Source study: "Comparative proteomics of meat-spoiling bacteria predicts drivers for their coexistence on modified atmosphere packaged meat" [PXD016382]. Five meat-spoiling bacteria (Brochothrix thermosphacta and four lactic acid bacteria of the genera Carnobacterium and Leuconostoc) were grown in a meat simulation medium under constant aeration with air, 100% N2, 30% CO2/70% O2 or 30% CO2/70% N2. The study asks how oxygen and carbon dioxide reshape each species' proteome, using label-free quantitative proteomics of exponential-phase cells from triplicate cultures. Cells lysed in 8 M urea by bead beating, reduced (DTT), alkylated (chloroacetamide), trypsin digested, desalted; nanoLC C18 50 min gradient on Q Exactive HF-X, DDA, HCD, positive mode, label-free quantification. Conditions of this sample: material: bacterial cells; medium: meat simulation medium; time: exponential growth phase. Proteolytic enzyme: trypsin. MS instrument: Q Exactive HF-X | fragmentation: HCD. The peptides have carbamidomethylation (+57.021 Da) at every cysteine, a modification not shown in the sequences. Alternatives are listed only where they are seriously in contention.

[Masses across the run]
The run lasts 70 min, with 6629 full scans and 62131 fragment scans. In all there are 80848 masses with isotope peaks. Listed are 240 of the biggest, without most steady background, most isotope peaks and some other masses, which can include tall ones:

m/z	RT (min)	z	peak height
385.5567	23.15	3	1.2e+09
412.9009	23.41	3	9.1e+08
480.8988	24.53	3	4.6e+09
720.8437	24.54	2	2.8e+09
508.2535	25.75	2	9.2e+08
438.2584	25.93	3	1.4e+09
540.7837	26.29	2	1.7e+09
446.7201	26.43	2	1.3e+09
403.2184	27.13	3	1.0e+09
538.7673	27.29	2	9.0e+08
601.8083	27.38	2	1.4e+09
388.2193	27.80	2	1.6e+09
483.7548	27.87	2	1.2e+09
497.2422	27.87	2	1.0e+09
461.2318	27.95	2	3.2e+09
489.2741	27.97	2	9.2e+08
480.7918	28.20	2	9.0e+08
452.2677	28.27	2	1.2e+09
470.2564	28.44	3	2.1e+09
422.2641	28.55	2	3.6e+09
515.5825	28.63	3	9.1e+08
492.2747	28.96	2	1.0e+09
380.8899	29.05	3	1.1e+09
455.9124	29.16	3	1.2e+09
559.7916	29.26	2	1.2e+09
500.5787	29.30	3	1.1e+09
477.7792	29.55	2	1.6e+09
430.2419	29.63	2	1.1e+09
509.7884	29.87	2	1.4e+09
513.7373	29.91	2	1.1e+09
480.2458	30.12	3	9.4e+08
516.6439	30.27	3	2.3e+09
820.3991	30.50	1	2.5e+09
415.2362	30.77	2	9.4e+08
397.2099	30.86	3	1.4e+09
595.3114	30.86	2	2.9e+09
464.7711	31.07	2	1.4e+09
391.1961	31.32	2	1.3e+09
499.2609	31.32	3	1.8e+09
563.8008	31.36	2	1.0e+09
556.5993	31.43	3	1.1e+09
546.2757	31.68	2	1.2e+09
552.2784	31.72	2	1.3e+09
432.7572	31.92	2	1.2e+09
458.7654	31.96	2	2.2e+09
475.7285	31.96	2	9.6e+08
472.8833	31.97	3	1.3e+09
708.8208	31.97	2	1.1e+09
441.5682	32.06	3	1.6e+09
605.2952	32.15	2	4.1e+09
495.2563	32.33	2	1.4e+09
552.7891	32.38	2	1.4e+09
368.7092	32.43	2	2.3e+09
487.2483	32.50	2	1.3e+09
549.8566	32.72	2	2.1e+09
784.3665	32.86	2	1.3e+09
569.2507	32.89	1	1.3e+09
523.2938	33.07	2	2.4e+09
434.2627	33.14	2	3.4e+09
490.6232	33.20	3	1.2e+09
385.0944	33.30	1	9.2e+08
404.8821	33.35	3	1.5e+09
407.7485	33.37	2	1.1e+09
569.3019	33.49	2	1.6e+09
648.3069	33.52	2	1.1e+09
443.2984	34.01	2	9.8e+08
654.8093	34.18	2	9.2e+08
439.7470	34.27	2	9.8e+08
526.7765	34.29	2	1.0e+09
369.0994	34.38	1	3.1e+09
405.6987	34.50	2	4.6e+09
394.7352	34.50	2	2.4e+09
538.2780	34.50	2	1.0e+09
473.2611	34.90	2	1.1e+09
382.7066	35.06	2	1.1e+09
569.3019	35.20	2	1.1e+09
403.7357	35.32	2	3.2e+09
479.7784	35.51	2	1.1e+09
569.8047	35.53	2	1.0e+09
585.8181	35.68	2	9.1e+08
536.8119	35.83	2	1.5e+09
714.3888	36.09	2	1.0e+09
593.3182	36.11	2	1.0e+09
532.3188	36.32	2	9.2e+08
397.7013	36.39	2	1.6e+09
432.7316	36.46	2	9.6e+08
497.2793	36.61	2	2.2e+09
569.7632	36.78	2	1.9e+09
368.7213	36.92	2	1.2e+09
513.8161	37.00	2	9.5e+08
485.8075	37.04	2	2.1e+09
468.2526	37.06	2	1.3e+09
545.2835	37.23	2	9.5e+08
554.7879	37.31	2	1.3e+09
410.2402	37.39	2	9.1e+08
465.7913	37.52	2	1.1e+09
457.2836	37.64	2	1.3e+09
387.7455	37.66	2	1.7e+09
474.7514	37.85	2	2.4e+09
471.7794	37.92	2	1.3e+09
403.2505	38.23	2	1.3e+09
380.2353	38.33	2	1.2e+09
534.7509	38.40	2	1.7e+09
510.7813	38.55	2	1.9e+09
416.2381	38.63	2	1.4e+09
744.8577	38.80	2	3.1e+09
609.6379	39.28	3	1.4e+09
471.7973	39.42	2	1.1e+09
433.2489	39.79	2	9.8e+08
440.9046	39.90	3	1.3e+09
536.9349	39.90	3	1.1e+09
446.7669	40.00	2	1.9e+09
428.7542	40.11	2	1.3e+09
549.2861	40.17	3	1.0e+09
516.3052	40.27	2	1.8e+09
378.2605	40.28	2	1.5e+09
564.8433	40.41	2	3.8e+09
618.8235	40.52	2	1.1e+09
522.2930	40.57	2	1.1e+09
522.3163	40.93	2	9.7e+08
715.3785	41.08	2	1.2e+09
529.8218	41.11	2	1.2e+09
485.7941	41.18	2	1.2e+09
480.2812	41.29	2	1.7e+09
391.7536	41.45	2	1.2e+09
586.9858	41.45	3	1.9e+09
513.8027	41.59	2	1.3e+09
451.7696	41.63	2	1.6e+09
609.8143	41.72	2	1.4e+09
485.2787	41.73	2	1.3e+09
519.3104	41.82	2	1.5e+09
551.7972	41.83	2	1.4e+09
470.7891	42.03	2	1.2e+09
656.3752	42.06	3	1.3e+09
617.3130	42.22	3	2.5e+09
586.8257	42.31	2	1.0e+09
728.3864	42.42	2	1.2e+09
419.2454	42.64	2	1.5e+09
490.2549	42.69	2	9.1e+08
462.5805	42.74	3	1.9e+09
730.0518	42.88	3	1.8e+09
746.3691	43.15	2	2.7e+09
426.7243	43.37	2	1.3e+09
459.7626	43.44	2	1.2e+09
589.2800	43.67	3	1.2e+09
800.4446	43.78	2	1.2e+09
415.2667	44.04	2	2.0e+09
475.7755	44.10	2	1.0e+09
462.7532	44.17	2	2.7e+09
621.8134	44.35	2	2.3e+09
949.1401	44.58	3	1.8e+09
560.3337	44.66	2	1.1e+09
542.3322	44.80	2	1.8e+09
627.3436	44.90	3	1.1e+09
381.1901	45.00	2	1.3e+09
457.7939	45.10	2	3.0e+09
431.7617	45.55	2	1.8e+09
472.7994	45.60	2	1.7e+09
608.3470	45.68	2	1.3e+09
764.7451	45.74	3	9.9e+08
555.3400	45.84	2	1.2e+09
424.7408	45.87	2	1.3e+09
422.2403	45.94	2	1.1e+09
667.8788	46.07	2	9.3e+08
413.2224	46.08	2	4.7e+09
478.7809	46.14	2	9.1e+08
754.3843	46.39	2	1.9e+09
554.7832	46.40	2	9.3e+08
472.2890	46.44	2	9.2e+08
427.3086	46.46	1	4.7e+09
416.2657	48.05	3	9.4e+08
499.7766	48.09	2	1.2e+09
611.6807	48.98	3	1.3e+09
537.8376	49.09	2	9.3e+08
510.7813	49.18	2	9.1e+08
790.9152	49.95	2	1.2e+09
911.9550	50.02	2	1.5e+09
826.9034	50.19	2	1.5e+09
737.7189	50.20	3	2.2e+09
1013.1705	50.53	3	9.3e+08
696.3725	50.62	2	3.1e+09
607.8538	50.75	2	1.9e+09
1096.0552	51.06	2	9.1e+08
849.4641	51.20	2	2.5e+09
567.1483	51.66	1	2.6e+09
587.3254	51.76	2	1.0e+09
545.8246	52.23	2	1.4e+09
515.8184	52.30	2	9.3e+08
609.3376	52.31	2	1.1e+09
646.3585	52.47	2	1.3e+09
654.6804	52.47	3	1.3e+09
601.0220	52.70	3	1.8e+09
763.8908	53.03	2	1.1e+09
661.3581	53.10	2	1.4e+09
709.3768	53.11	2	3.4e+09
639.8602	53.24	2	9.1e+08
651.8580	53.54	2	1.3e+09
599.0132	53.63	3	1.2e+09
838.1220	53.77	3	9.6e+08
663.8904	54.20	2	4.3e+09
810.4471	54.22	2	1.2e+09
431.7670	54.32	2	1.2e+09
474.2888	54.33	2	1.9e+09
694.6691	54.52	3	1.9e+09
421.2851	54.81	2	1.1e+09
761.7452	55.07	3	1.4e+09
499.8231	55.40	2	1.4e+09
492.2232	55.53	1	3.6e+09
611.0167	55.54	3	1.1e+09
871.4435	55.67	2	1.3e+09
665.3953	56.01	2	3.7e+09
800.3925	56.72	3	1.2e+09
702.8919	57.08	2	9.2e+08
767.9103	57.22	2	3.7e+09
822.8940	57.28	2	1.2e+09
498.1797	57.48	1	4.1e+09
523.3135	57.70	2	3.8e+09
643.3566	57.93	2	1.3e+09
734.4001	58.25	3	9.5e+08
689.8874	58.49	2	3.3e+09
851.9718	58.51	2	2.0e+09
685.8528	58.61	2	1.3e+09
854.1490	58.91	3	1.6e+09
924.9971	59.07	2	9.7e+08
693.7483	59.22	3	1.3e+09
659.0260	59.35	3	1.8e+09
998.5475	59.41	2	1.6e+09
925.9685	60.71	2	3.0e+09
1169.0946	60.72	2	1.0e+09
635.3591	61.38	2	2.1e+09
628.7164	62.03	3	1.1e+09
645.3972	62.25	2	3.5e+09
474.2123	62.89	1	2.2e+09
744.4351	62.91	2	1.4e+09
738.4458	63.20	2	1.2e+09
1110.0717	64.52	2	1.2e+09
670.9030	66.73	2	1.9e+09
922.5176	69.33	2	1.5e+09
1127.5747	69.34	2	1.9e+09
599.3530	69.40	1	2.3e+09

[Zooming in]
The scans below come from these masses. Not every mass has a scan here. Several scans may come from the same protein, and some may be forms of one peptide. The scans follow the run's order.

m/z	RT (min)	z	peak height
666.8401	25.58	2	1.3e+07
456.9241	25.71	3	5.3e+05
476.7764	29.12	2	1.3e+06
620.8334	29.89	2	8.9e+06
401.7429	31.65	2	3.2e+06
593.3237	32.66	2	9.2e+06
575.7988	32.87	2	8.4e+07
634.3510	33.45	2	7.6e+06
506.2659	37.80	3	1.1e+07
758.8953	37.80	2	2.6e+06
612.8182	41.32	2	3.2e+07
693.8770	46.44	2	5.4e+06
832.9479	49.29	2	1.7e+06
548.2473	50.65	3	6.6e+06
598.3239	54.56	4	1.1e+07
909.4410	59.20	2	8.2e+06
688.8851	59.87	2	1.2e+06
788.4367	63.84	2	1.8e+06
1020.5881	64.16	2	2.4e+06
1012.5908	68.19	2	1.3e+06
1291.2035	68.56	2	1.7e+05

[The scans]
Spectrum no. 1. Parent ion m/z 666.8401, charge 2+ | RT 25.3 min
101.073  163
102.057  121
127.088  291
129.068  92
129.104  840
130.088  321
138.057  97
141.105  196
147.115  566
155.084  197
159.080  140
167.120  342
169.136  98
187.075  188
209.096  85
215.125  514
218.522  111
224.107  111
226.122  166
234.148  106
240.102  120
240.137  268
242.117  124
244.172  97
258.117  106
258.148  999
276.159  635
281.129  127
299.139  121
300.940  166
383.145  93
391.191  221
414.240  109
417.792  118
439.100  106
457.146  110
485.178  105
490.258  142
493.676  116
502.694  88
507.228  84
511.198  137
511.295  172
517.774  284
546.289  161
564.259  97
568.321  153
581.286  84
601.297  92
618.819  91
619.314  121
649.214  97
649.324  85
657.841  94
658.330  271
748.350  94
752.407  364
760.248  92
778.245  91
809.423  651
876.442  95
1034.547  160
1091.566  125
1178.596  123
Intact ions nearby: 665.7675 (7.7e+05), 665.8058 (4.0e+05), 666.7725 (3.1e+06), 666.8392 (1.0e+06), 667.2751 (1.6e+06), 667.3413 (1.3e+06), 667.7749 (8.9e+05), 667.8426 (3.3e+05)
First choice: no confident match

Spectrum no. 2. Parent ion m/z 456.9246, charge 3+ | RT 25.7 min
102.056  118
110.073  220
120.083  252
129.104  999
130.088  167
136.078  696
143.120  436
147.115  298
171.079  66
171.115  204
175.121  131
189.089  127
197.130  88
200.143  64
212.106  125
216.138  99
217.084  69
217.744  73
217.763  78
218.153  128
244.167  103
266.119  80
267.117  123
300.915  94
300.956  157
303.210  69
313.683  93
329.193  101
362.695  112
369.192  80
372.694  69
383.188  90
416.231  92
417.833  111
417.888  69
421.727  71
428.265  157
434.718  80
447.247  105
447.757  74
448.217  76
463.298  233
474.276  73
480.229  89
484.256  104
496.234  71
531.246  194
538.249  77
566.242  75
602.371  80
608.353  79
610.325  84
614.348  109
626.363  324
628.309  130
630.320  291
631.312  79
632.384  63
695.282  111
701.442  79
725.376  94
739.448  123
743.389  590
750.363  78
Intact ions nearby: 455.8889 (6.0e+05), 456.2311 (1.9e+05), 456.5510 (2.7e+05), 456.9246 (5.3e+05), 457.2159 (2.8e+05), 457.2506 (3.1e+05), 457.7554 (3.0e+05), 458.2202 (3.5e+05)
First choice: KGESEVLYTSKK (prob. 0.70)
Source protein: DUF916 and DUF3324 domain-containing protein (RAK27_13210, A0AAW9K4E7), if the peptide is right
Fragment matches: 147.115 is y1; 463.298 is y4; 626.363 is y5; 313.683 is y5++; 739.448 is y6; 531.246 is b5; 630.320 is b6; 743.389 is b7; 129.104 is y1-H2O; 130.088 is y1-NH3; 608.353 is y5-H2O; 725.376 is b7-H2O; 102.056 is immonium E; 136.078 is immonium Y

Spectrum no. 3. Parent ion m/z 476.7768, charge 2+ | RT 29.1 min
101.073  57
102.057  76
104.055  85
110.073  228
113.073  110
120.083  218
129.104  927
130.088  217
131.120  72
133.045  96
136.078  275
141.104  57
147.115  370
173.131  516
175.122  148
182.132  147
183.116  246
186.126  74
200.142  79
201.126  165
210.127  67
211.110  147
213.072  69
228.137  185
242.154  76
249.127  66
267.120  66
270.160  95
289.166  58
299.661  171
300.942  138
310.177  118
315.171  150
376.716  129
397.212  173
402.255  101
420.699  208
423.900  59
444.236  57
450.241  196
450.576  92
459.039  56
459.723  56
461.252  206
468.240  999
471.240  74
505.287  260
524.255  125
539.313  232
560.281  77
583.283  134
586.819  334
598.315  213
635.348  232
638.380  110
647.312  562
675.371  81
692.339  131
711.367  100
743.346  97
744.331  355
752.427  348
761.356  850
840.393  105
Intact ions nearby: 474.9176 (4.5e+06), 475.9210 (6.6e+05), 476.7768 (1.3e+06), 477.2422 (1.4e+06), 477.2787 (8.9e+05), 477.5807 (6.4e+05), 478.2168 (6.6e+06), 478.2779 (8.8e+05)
First choice: TVNVHINR (prob. 0.98)
Source protein: Heme response regulator HssR (RAK27_14855, A0AAW9K5T0)
Fragment matches: 175.122 is y1; 289.166 is y2; 402.255 is y3; 539.313 is y4; 270.160 is y4++; 638.380 is y5; 752.427 is y6; 376.716 is y6++; 201.126 is b2; 315.171 is b3; 183.116 is b2-H2O; 397.212 is b4-NH3; 173.131 is a2; 110.073 is immonium H

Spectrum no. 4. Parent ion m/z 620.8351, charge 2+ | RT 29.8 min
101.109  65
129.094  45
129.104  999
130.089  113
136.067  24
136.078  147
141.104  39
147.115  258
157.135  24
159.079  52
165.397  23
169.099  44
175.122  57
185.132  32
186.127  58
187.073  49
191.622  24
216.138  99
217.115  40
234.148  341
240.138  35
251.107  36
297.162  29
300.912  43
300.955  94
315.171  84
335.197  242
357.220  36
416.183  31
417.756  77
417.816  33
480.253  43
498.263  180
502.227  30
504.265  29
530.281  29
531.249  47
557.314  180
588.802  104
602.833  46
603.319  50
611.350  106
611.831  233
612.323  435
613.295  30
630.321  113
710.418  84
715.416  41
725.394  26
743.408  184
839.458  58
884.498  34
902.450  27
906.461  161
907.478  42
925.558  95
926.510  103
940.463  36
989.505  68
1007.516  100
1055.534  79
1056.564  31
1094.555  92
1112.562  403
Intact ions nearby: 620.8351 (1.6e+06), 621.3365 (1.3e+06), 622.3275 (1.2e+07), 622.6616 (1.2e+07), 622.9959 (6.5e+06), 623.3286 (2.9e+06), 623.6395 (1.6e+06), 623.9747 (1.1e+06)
First choice: KGESEVLYTSK (prob. 0.99)
Source protein: DUF916 and DUF3324 domain-containing protein (RAK27_13210, A0AAW9K4E7)
Fragment matches: 147.115 is y1; 234.148 is y2; 335.197 is y3; 498.263 is y4; 611.350 is y5; 710.418 is y6; 839.458 is y7; 1055.534 is y9; 1112.562 is y10; 186.127 is b2; 315.171 is b3; 531.249 is b5; 630.321 is b6; 743.408 is b7; 906.461 is b8; 1007.516 is b9; 504.265 is b9++; 1094.555 is b10; 129.104 is y1-H2O; 130.089 is y1-NH3; 216.138 is y2-H2O; 480.253 is y4-H2O; 169.099 is b2-NH3; 297.162 is b3-H2O; 613.295 is b6-NH3; 725.394 is b7-H2O; 989.505 is b9-H2O; 101.109 is a1; 611.831 is prec-H2O++; 612.323 is prec-NH3++; 159.079 is int GE-CO; 187.073 is int GE; 136.078 is immonium Y

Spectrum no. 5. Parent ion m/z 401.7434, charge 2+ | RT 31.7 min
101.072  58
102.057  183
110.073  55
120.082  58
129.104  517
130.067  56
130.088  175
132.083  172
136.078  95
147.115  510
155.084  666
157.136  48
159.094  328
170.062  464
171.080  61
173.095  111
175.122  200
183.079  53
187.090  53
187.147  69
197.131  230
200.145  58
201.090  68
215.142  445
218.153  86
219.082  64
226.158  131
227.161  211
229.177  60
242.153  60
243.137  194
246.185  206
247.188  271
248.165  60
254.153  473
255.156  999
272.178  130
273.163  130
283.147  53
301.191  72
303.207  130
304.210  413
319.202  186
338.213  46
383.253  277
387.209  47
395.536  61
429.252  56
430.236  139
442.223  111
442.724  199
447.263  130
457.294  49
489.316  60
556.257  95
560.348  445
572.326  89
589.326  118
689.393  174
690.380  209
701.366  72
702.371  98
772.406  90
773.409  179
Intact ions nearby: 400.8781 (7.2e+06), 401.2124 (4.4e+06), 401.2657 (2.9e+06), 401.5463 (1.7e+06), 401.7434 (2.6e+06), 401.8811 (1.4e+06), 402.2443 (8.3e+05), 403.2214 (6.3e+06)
First choice: ELLQTAK (prob. 0.90)
Fragment matches: 147.115 is y1; 218.153 is y2; 319.202 is y3; 447.263 is y4; 560.348 is y5; 243.137 is b2; 129.104 is y1-H2O; 130.088 is y1-NH3; 301.191 is y3-H2O; 429.252 is y4-H2O; 430.236 is y4-NH3; 338.213 is b3-H2O; 102.057 is a1; 215.142 is a2; 101.072 is immonium Q
Looks chimeric with: WIEAEDRPGK, 3+, precursor 400.88. Ions: 457.294 is y4; 572.326 is y5; 701.366 is y6; 772.406 is y7

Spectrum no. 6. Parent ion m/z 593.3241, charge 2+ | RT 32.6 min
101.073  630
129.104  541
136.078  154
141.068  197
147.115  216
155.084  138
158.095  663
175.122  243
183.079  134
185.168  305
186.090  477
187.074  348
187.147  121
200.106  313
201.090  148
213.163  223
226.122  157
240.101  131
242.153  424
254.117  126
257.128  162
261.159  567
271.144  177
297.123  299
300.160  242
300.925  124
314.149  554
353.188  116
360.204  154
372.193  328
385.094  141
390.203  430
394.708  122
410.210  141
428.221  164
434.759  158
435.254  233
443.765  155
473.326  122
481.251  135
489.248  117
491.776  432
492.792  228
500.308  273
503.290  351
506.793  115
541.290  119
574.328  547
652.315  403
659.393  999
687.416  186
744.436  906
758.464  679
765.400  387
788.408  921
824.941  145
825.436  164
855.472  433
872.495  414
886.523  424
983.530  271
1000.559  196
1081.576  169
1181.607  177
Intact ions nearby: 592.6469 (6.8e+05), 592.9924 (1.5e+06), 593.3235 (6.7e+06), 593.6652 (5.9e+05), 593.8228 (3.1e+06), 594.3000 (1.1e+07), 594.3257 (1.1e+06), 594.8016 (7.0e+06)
First choice: NAQQGLAIENK (prob. 0.99)
Source protein: DUF916 and DUF3324 domain-containing protein (RAK27_13210, A0AAW9K4E7)
Fragment matches: 147.115 is y1; 261.159 is y2; 390.203 is y3; 503.290 is y4; 574.328 is y5; 687.416 is y6; 744.436 is y7; 872.495 is y8; 1000.559 is y9; 186.090 is b2; 314.149 is b3; 129.104 is y1-H2O; 372.193 is y3-H2O; 855.472 is y8-NH3; 983.530 is y9-NH3; 491.776 is y9-H2O++; 297.123 is b3-NH3; 158.095 is a2; 242.153 is int GLA; 428.221 is int AIEN; 101.073 is immonium Q

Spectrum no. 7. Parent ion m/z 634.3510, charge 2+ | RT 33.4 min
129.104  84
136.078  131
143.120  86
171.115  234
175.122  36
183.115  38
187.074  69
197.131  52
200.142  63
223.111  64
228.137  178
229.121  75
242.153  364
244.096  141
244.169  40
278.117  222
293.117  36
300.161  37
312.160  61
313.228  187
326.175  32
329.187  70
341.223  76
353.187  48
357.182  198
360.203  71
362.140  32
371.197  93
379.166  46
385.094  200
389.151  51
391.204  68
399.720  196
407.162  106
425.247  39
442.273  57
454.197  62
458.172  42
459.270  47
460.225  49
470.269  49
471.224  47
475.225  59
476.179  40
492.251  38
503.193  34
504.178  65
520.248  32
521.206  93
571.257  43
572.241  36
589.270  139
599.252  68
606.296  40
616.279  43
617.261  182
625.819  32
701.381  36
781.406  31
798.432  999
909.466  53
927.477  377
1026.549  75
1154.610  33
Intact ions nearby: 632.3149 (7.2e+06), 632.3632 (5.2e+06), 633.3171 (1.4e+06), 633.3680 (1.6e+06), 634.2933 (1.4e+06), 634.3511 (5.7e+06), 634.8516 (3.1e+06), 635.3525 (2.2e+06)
First choice: LGAVEPNQVNAR (prob. 0.99)
Source protein: DUF916 and DUF3324 domain-containing protein (RAK27_13210, A0AAW9K4E7)
Fragment matches: 175.122 is y1; 360.203 is y3; 459.270 is y4; 701.381 is y6; 798.432 is y7; 399.720 is y7++; 927.477 is y8; 1026.549 is y9; 1154.610 is y11; 171.115 is b2; 242.153 is b3; 341.223 is b4; 470.269 is b5; 781.406 is y7-NH3; 391.204 is y7-NH3++; 909.466 is y8-H2O; 143.120 is a2; 313.228 is a4; 442.273 is a5; 200.142 is int QV-CO; 228.137 is int QV; 229.121 is int VE; 300.161 is int AVE; 326.175 is int VEP; 357.182 is int GAVE

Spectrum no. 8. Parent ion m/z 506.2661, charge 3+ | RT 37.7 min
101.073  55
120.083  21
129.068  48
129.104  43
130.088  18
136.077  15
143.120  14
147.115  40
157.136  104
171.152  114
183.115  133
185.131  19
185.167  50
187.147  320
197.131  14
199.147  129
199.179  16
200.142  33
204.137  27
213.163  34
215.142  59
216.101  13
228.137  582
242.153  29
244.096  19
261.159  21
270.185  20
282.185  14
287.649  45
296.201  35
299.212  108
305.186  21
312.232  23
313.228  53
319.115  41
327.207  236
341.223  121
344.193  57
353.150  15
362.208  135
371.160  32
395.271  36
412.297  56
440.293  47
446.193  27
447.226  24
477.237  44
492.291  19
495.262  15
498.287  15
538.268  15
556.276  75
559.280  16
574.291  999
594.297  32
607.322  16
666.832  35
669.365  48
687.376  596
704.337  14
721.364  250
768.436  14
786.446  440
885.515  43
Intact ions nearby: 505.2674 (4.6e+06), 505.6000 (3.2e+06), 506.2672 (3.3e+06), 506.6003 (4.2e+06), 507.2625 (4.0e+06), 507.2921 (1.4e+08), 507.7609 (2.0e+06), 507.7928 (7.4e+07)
First choice: AINEMMDRPVVNK (prob. 0.45)
Source protein: tRNA 5-hydroxyuridine methyltransferase (trmR, A0AAW9JVG7), if the peptide is right
Fragment matches: 147.115 is y1; 261.159 is y2; 666.832 is y11++; 185.131 is b2; 130.088 is y1-NH3; 157.136 is a2

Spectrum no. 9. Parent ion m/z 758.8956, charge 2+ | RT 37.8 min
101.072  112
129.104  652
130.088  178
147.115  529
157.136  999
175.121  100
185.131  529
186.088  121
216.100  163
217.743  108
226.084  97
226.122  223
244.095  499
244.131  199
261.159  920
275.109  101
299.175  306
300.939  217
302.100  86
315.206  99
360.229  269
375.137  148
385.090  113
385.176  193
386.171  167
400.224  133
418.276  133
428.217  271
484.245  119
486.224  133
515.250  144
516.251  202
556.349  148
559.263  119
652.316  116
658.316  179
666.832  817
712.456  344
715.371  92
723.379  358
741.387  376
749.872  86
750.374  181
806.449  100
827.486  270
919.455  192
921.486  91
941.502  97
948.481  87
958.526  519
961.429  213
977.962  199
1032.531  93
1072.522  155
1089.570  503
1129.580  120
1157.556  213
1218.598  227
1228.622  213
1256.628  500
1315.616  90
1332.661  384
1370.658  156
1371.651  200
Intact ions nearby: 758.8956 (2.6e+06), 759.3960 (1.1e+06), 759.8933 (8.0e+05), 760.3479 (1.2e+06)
First choice: AINEMMDRPVVNK (prob. 0.99)
Source protein: tRNA 5-hydroxyuridine methyltransferase (trmR, A0AAW9JVG7)
Fragment matches: 147.115 is y1; 261.159 is y2; 360.229 is y3; 556.349 is y5; 712.456 is y6; 827.486 is y7; 958.526 is y8; 1089.570 is y9; 1332.661 is y11; 666.832 is y11++; 723.379 is y12++; 185.131 is b2; 299.175 is b3; 428.217 is b4; 559.263 is b5; 961.429 is b8; 1157.556 is b10; 1256.628 is b11; 129.104 is y1-H2O; 130.088 is y1-NH3; 244.131 is y2-NH3; 941.502 is y8-NH3; 658.316 is y11-NH3++; 157.136 is a2; 400.224 is a4; 750.374 is prec-NH3++; 216.100 is int NE-CO; 226.084 is int NE-H2O; 244.095 is int NE; 375.137 is int NEM

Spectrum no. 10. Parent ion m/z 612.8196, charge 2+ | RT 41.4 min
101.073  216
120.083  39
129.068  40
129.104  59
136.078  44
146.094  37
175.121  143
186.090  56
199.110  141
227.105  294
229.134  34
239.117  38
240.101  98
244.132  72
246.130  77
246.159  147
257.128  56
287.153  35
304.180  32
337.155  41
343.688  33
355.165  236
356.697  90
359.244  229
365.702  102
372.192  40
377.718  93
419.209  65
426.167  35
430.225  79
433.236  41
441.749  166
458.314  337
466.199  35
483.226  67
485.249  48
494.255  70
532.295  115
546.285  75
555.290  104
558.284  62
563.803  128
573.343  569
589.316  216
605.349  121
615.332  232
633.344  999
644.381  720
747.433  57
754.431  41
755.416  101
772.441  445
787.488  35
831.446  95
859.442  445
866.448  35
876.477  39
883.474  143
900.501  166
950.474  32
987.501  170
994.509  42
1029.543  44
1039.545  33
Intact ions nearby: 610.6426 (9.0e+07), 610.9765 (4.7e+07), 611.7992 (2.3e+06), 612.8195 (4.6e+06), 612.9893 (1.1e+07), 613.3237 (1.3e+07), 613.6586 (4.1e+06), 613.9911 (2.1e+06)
First choice: ANYESLGLTEK (prob. 0.90)
Source protein: tRNA 5-hydroxyuridine methyltransferase (trmR, A0AAW9JVG7)
Fragment matches: 747.433 is y7; 876.477 is y8; 1039.545 is y9; 186.090 is b2; 365.702 is y7-NH3++; 859.442 is y8-NH3; 430.225 is y8-NH3++; 136.078 is immonium Y

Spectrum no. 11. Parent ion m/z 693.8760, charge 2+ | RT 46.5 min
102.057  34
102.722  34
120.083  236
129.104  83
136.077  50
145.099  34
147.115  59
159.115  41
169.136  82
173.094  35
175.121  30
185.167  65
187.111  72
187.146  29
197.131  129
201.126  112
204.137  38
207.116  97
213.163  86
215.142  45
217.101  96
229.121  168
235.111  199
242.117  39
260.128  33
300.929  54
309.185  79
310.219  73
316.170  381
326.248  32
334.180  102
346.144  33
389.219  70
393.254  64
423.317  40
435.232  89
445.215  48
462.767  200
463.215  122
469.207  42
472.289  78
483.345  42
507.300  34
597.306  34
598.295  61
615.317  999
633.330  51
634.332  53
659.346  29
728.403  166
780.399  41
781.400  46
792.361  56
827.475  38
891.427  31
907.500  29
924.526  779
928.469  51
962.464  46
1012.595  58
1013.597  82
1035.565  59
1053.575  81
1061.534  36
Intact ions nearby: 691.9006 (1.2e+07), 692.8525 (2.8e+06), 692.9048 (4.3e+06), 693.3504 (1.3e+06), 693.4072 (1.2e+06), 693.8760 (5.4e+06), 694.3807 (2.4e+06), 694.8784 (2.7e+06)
First choice: FSVEPVIPENQK (prob. 0.99)
Source protein: DUF916 and DUF3324 domain-containing protein (RAK27_13210, A0AAW9K4E7)
Fragment matches: 147.115 is y1; 389.219 is y3; 615.317 is y5; 728.403 is y6; 827.475 is y7; 924.526 is y8; 462.767 is y8++; 1053.575 is y9; 235.111 is b2; 334.180 is b3; 659.346 is b6; 129.104 is y1-H2O; 597.306 is y5-H2O; 598.295 is y5-NH3; 907.500 is y8-NH3; 1035.565 is y9-H2O; 217.101 is b2-H2O; 316.170 is b3-H2O; 445.215 is b4-H2O; 207.116 is a2; 159.115 is int SV-CO; 169.136 is int PV-CO; 187.111 is int SV; 197.131 is int PV; 201.126 is int VE-CO; 229.121 is int VE; 310.219 is int PVI; 469.207 is int PENQ; 102.057 is immonium E; 120.083 is immonium F
Looks chimeric with: LVIVAVDASENTR, 2+, precursor 693.89. Ions: 175.121 is y1; 213.163 is b2; 326.248 is b3; 792.361 is y7; 891.427 is y8; 962.464 is y9; 1061.534 is y10

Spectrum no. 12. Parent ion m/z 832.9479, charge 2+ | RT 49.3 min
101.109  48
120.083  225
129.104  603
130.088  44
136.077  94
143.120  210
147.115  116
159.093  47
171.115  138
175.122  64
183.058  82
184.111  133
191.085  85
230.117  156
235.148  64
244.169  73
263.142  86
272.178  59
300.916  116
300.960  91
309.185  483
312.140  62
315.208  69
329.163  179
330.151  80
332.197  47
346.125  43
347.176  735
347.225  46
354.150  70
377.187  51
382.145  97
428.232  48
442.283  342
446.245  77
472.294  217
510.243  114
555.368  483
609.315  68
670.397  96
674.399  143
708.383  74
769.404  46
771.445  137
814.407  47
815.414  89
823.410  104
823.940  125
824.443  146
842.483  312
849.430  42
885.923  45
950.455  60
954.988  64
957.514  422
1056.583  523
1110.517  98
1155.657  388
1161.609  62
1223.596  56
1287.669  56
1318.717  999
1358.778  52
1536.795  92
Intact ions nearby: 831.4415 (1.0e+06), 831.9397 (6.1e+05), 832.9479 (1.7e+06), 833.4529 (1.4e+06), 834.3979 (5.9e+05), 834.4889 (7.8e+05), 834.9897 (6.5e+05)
First choice: no confident match

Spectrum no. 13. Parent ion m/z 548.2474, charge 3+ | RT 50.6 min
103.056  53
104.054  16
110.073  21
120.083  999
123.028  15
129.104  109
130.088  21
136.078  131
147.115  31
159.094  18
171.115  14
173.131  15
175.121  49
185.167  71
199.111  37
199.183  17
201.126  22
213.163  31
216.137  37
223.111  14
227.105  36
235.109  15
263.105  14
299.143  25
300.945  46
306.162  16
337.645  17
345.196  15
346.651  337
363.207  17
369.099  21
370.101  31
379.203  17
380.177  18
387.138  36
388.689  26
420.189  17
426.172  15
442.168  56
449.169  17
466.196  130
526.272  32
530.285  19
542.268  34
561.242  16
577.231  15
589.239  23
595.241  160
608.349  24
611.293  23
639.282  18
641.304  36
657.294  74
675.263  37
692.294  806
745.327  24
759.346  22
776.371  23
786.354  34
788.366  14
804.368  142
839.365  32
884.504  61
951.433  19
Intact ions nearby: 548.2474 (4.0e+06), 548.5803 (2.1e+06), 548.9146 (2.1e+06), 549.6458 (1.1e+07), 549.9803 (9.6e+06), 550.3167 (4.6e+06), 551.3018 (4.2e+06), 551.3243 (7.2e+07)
First choice: SKYYDFFPECMR (prob. 0.99)
Source protein: tRNA 5-hydroxyuridine methyltransferase (trmR, A0AAW9JVG7)
Fragment matches: 175.121 is y1; 306.162 is y2; 466.196 is y3; 595.241 is y4; 692.294 is y5; 346.651 is y5++; 839.365 is y6; 420.189 is y6++; 216.137 is b2; 379.203 is b3; 542.268 is b4; 657.294 is b5; 804.368 is b6; 951.433 is b7; 449.169 is y3-NH3; 577.231 is y4-H2O; 675.263 is y5-NH3; 337.645 is y5-H2O++; 199.111 is b2-NH3; 639.282 is b5-H2O; 786.354 is b6-H2O; 776.371 is a6; 227.105 is int PE; 235.109 is int DF-CO; 263.105 is int DF; 387.138 is int PEC; 426.172 is int YDF; 442.168 is int YYD; 589.239 is int YYDF; 104.054 is immonium M; 120.083 is immonium F; 136.078 is immonium Y

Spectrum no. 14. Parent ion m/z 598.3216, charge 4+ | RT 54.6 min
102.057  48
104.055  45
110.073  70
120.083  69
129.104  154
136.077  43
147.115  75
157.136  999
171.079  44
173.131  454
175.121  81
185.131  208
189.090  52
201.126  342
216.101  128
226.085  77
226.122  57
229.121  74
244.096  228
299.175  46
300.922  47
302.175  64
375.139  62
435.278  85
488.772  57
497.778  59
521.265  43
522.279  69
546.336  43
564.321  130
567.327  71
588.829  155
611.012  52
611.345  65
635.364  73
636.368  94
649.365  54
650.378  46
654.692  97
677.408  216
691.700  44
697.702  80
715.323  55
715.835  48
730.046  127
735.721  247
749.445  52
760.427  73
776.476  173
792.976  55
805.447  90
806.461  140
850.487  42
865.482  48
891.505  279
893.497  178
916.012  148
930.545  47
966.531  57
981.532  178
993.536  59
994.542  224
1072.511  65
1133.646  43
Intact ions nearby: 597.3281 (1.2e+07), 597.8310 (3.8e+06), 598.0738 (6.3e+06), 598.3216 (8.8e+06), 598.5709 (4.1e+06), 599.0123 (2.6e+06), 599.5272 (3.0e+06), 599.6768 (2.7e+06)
First choice: AINEMMDRPVVNKDVLEFIR at M+1 (prob. 0.95); alternatively AIN(deam)EMMDRPVVNKDVLEFIR (prob. 0.05)
Source protein: tRNA 5-hydroxyuridine methyltransferase (trmR, A0AAW9JVG7)
Fragment matches, assuming the first: 175.121 is y1; 435.278 is y3; 564.321 is y4; 677.408 is y5; 776.476 is y6; 891.505 is y7; 1133.646 is y9; 567.327 is y9++; 792.976 is y13++; 850.487 is y14++; 916.012 is y15++; 611.012 is y15+++; 981.532 is y16++; 654.692 is y16+++; 697.702 is y17+++; 735.721 is y18+++; 185.131 is b2; 299.175 is b3; 157.136 is a2; 216.101 is int NE-CO; 226.085 is int NE-H2O; 244.096 is int NE; 375.139 is int NEM; 102.057 is immonium E; 104.055 is immonium M; 120.083 is immonium F; 611.345 is y15+++ isotope

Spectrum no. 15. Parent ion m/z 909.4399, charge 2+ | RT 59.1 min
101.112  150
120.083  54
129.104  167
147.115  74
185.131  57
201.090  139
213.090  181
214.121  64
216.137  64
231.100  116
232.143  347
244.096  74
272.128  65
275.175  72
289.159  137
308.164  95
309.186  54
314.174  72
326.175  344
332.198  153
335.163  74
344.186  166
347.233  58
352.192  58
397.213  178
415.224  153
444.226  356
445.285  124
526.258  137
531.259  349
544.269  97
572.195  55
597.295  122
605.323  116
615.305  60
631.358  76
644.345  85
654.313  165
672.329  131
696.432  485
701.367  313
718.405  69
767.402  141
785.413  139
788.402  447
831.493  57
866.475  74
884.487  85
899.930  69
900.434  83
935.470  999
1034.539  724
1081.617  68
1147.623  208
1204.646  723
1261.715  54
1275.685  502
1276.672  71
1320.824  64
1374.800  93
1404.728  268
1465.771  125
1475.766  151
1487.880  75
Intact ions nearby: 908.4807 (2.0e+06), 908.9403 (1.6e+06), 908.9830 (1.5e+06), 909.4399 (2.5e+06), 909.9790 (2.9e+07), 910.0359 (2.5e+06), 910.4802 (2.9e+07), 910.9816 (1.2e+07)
First choice: QDETDFSYLIEESKI at M+1 (prob. 0.80)
Source protein: tRNA 5-hydroxyuridine methyltransferase (trmR, A0AAW9JVG7), if the peptide is right
Fragment matches: 347.233 is y3; 605.323 is y5; 718.405 is y6; 831.493 is y7; 244.096 is b2; 572.195 is b5-NH3; 899.930 is prec-H2O++; 900.434 is prec-NH3++; 120.083 is immonium F

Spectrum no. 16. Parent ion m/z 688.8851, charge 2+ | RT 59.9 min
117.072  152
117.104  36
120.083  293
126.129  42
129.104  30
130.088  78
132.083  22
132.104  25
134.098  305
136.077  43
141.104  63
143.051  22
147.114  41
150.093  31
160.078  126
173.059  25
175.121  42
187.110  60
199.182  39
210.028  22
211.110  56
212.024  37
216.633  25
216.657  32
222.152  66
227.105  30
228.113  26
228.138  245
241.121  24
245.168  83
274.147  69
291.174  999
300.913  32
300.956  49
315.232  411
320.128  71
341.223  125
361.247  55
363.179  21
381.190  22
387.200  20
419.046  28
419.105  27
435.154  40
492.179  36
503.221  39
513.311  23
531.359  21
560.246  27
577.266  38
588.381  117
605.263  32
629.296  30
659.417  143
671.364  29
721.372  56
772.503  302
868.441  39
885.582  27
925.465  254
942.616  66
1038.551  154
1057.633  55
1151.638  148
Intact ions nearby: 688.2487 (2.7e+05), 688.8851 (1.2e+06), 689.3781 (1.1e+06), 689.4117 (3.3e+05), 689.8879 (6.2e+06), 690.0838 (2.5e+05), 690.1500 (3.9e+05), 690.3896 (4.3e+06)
First choice: DGFDGILAGGITLK (prob. 0.99)
Source protein: DUF916 and DUF3324 domain-containing protein (RAK27_13210, A0AAW9K4E7)
Fragment matches: 147.114 is y1; 361.247 is y3; 531.359 is y5; 588.381 is y6; 659.417 is y7; 772.503 is y8; 885.582 is y9; 942.616 is y10; 1057.633 is y11; 173.059 is b2; 320.128 is b3; 435.154 is b4; 492.179 is b5; 605.263 is b6; 129.104 is y1-H2O; 130.088 is y1-NH3; 577.266 is a6; 228.138 is int GGI; 120.083 is immonium F

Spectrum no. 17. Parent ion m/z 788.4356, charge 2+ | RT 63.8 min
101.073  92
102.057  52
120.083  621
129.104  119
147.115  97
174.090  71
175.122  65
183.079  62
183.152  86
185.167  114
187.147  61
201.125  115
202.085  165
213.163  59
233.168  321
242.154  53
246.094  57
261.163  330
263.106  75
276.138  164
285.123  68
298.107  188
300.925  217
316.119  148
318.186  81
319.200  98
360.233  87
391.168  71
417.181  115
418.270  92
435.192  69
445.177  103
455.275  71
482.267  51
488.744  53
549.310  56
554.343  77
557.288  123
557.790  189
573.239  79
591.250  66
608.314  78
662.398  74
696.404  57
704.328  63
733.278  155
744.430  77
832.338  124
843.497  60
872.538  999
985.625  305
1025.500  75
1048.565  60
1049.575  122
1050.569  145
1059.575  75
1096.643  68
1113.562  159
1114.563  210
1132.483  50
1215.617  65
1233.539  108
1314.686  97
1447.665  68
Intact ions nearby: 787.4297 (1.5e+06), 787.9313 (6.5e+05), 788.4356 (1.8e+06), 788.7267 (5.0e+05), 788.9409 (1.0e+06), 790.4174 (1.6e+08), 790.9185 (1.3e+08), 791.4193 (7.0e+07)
First choice: EADFQLPILMVTAK (prob. 0.99)
Source protein: Heme response regulator HssR (RAK27_14855, A0AAW9K5T0)
Fragment matches: 147.115 is y1; 319.200 is y3; 418.270 is y4; 549.310 is y5; 662.398 is y6; 872.538 is y8; 985.625 is y9; 316.119 is b3; 591.250 is b5; 704.328 is b6; 129.104 is y1-H2O; 201.125 is y2-NH3; 1096.643 is y10-NH3; 183.079 is b2-H2O; 298.107 is b3-H2O; 445.177 is b4-H2O; 573.239 is b5-H2O; 102.057 is a1; 242.154 is int QL; 263.106 is int DF; 276.138 is int FQ; 391.168 is int DFQ; 455.275 is int PILM; 554.343 is int PILMV; 101.073 is immonium Q; 120.083 is immonium F

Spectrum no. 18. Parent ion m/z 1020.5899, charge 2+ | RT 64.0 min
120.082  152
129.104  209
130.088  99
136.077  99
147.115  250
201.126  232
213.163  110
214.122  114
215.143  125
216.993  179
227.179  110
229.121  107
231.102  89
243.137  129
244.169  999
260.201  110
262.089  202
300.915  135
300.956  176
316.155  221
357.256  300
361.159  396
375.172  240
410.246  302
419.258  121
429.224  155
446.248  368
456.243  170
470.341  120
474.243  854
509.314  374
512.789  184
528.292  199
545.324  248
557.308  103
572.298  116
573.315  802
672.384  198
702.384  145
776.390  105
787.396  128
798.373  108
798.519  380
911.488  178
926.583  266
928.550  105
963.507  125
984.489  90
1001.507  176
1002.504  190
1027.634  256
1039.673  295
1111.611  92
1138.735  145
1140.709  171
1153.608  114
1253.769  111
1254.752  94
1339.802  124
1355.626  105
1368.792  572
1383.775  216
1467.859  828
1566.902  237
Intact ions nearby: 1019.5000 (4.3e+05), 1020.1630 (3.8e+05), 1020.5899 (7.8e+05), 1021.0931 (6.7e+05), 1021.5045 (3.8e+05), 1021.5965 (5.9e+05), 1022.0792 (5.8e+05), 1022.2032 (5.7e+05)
First choice: VGGM(ox)LVVDDVLQGGTILLPK (prob. 0.99)
Source protein: tRNA 5-hydroxyuridine methyltransferase (trmR, A0AAW9JVG7)
Fragment matches: 147.115 is y1; 244.169 is y2; 357.256 is y3; 470.341 is y4; 798.519 is y8; 926.583 is y9; 1039.673 is y10; 1138.735 is y11; 1253.769 is y12; 1368.792 is y13; 1467.859 is y14; 214.122 is b3; 361.159 is b4; 474.243 is b5; 573.315 is b6; 672.384 is b7; 1001.507 is b10; 130.088 is y1-NH3; 410.246 is b5-CH4SO; 509.314 is b6-CH4SO; 129.104 is a2; 446.248 is a5; 213.163 is int LV; 215.143 is int TI; 227.179 is int IL; 262.089 is int GGM(ox); 375.172 is int GGM(ox)L; 1002.504 is b10 isotope

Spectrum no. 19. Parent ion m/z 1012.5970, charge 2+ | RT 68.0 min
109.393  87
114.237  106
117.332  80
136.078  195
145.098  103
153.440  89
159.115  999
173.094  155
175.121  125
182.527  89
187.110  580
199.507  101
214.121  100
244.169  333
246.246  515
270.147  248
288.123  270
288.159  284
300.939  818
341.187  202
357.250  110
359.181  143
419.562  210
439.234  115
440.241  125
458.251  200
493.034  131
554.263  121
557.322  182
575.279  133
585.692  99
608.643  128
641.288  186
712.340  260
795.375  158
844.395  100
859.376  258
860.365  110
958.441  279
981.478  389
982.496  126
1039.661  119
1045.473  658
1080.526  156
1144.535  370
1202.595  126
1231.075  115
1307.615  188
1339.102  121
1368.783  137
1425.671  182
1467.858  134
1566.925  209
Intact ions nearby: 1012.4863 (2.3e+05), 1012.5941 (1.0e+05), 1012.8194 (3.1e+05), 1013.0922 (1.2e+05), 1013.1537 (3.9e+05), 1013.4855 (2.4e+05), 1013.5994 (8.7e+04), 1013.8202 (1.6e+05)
Compared with scan 18, this peptide measures about 15.99 Da lighter. The peaks in common include scan 18's b3, y2, y3, y10, y13 and y14. Moved by the same mass: that scan's b5 to 458.251, b6 to 557.322.
First choice: VGGMLVVDDVLQGGTILLPK (prob. 0.90)
Source protein: tRNA 5-hydroxyuridine methyltransferase (trmR, A0AAW9JVG7)
Fragment matches: 244.169 is y2; 357.250 is y3; 1039.661 is y10; 1368.783 is y13; 1467.858 is y14; 1566.925 is y15; 214.121 is b3; 458.251 is b5; 557.322 is b6; 440.241 is b5-H2O

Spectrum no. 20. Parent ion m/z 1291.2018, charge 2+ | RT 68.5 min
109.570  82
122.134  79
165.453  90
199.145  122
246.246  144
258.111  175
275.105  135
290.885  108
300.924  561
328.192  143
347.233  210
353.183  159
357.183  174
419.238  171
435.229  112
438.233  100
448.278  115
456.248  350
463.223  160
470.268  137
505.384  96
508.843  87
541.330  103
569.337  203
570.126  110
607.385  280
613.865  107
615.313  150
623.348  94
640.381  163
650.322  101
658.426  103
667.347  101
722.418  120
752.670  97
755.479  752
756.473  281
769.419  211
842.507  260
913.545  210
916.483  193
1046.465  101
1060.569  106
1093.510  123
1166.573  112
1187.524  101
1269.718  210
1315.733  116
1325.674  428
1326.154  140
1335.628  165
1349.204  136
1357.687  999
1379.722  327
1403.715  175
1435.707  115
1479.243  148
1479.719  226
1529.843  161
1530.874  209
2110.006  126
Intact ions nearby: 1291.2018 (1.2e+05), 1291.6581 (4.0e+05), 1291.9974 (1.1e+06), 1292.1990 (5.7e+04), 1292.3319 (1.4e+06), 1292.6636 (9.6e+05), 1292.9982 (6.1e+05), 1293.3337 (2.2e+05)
First choice: unassigned

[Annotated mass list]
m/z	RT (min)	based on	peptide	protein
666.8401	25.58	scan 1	not assigned	-
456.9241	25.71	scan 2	KGESEVLYTSKK (uncertain)	DUF916 and DUF3324 domain-containing protein (A0AAW9K4E7), if the peptide is right
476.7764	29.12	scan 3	TVNVHINR	Heme response regulator HssR (A0AAW9K5T0)
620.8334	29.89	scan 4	KGESEVLYTSK	DUF916 and DUF3324 domain-containing protein (A0AAW9K4E7)
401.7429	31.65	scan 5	ELLQTAK	-
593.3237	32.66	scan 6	NAQQGLAIENK	DUF916 and DUF3324 domain-containing protein (A0AAW9K4E7)
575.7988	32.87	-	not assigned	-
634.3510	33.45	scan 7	LGAVEPNQVNAR	DUF916 and DUF3324 domain-containing protein (A0AAW9K4E7)
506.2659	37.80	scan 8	AINEMMDRPVVNK (only a guess)	trmR, if the peptide is right
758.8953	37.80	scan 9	AINEMMDRPVVNK	trmR
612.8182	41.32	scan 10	ANYESLGLTEK	trmR
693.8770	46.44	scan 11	FSVEPVIPENQK	DUF916 and DUF3324 domain-containing protein (A0AAW9K4E7)
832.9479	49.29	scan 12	not assigned	-
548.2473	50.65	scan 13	SKYYDFFPECMR	trmR
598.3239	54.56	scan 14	AINEMMDRPVVNKDVLEFIR at M+1	trmR
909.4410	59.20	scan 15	QDETDFSYLIEESKI at M+1 (uncertain)	trmR, if the peptide is right
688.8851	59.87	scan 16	DGFDGILAGGITLK	DUF916 and DUF3324 domain-containing protein (A0AAW9K4E7)
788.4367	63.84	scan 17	EADFQLPILMVTAK	Heme response regulator HssR (A0AAW9K5T0)
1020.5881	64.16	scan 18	VGGM(ox)LVVDDVLQGGTILLPK	trmR
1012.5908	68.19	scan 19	VGGMLVVDDVLQGGTILLPK	trmR
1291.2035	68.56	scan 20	not assigned	-

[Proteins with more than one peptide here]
- Scans 3 and 17: 2 peptides of Heme response regulator HssR (RAK27_14855, A0AAW9K5T0). These scans cover residues 69-82 and 190-197 of its 224 residues.
- Scans 4, 6, 7, 11 and 16: 5 peptides of DUF916 and DUF3324 domain-containing protein (RAK27_13210, A0AAW9K4E7). These scans cover residues 32-43, 138-151, 163-173, 195-206 and 233-243 of its 368 residues. Scan 2 may belong here too.
- Scans 9, 10, 13, 14, 18 and 19: 5 peptides of tRNA 5-hydroxyuridine methyltransferase (trmR, A0AAW9JVG7). These scans cover residues 2-21, 105-115, 144-155 and 159-178 of its 236 residues. Scans 8 and 15 may belong here too.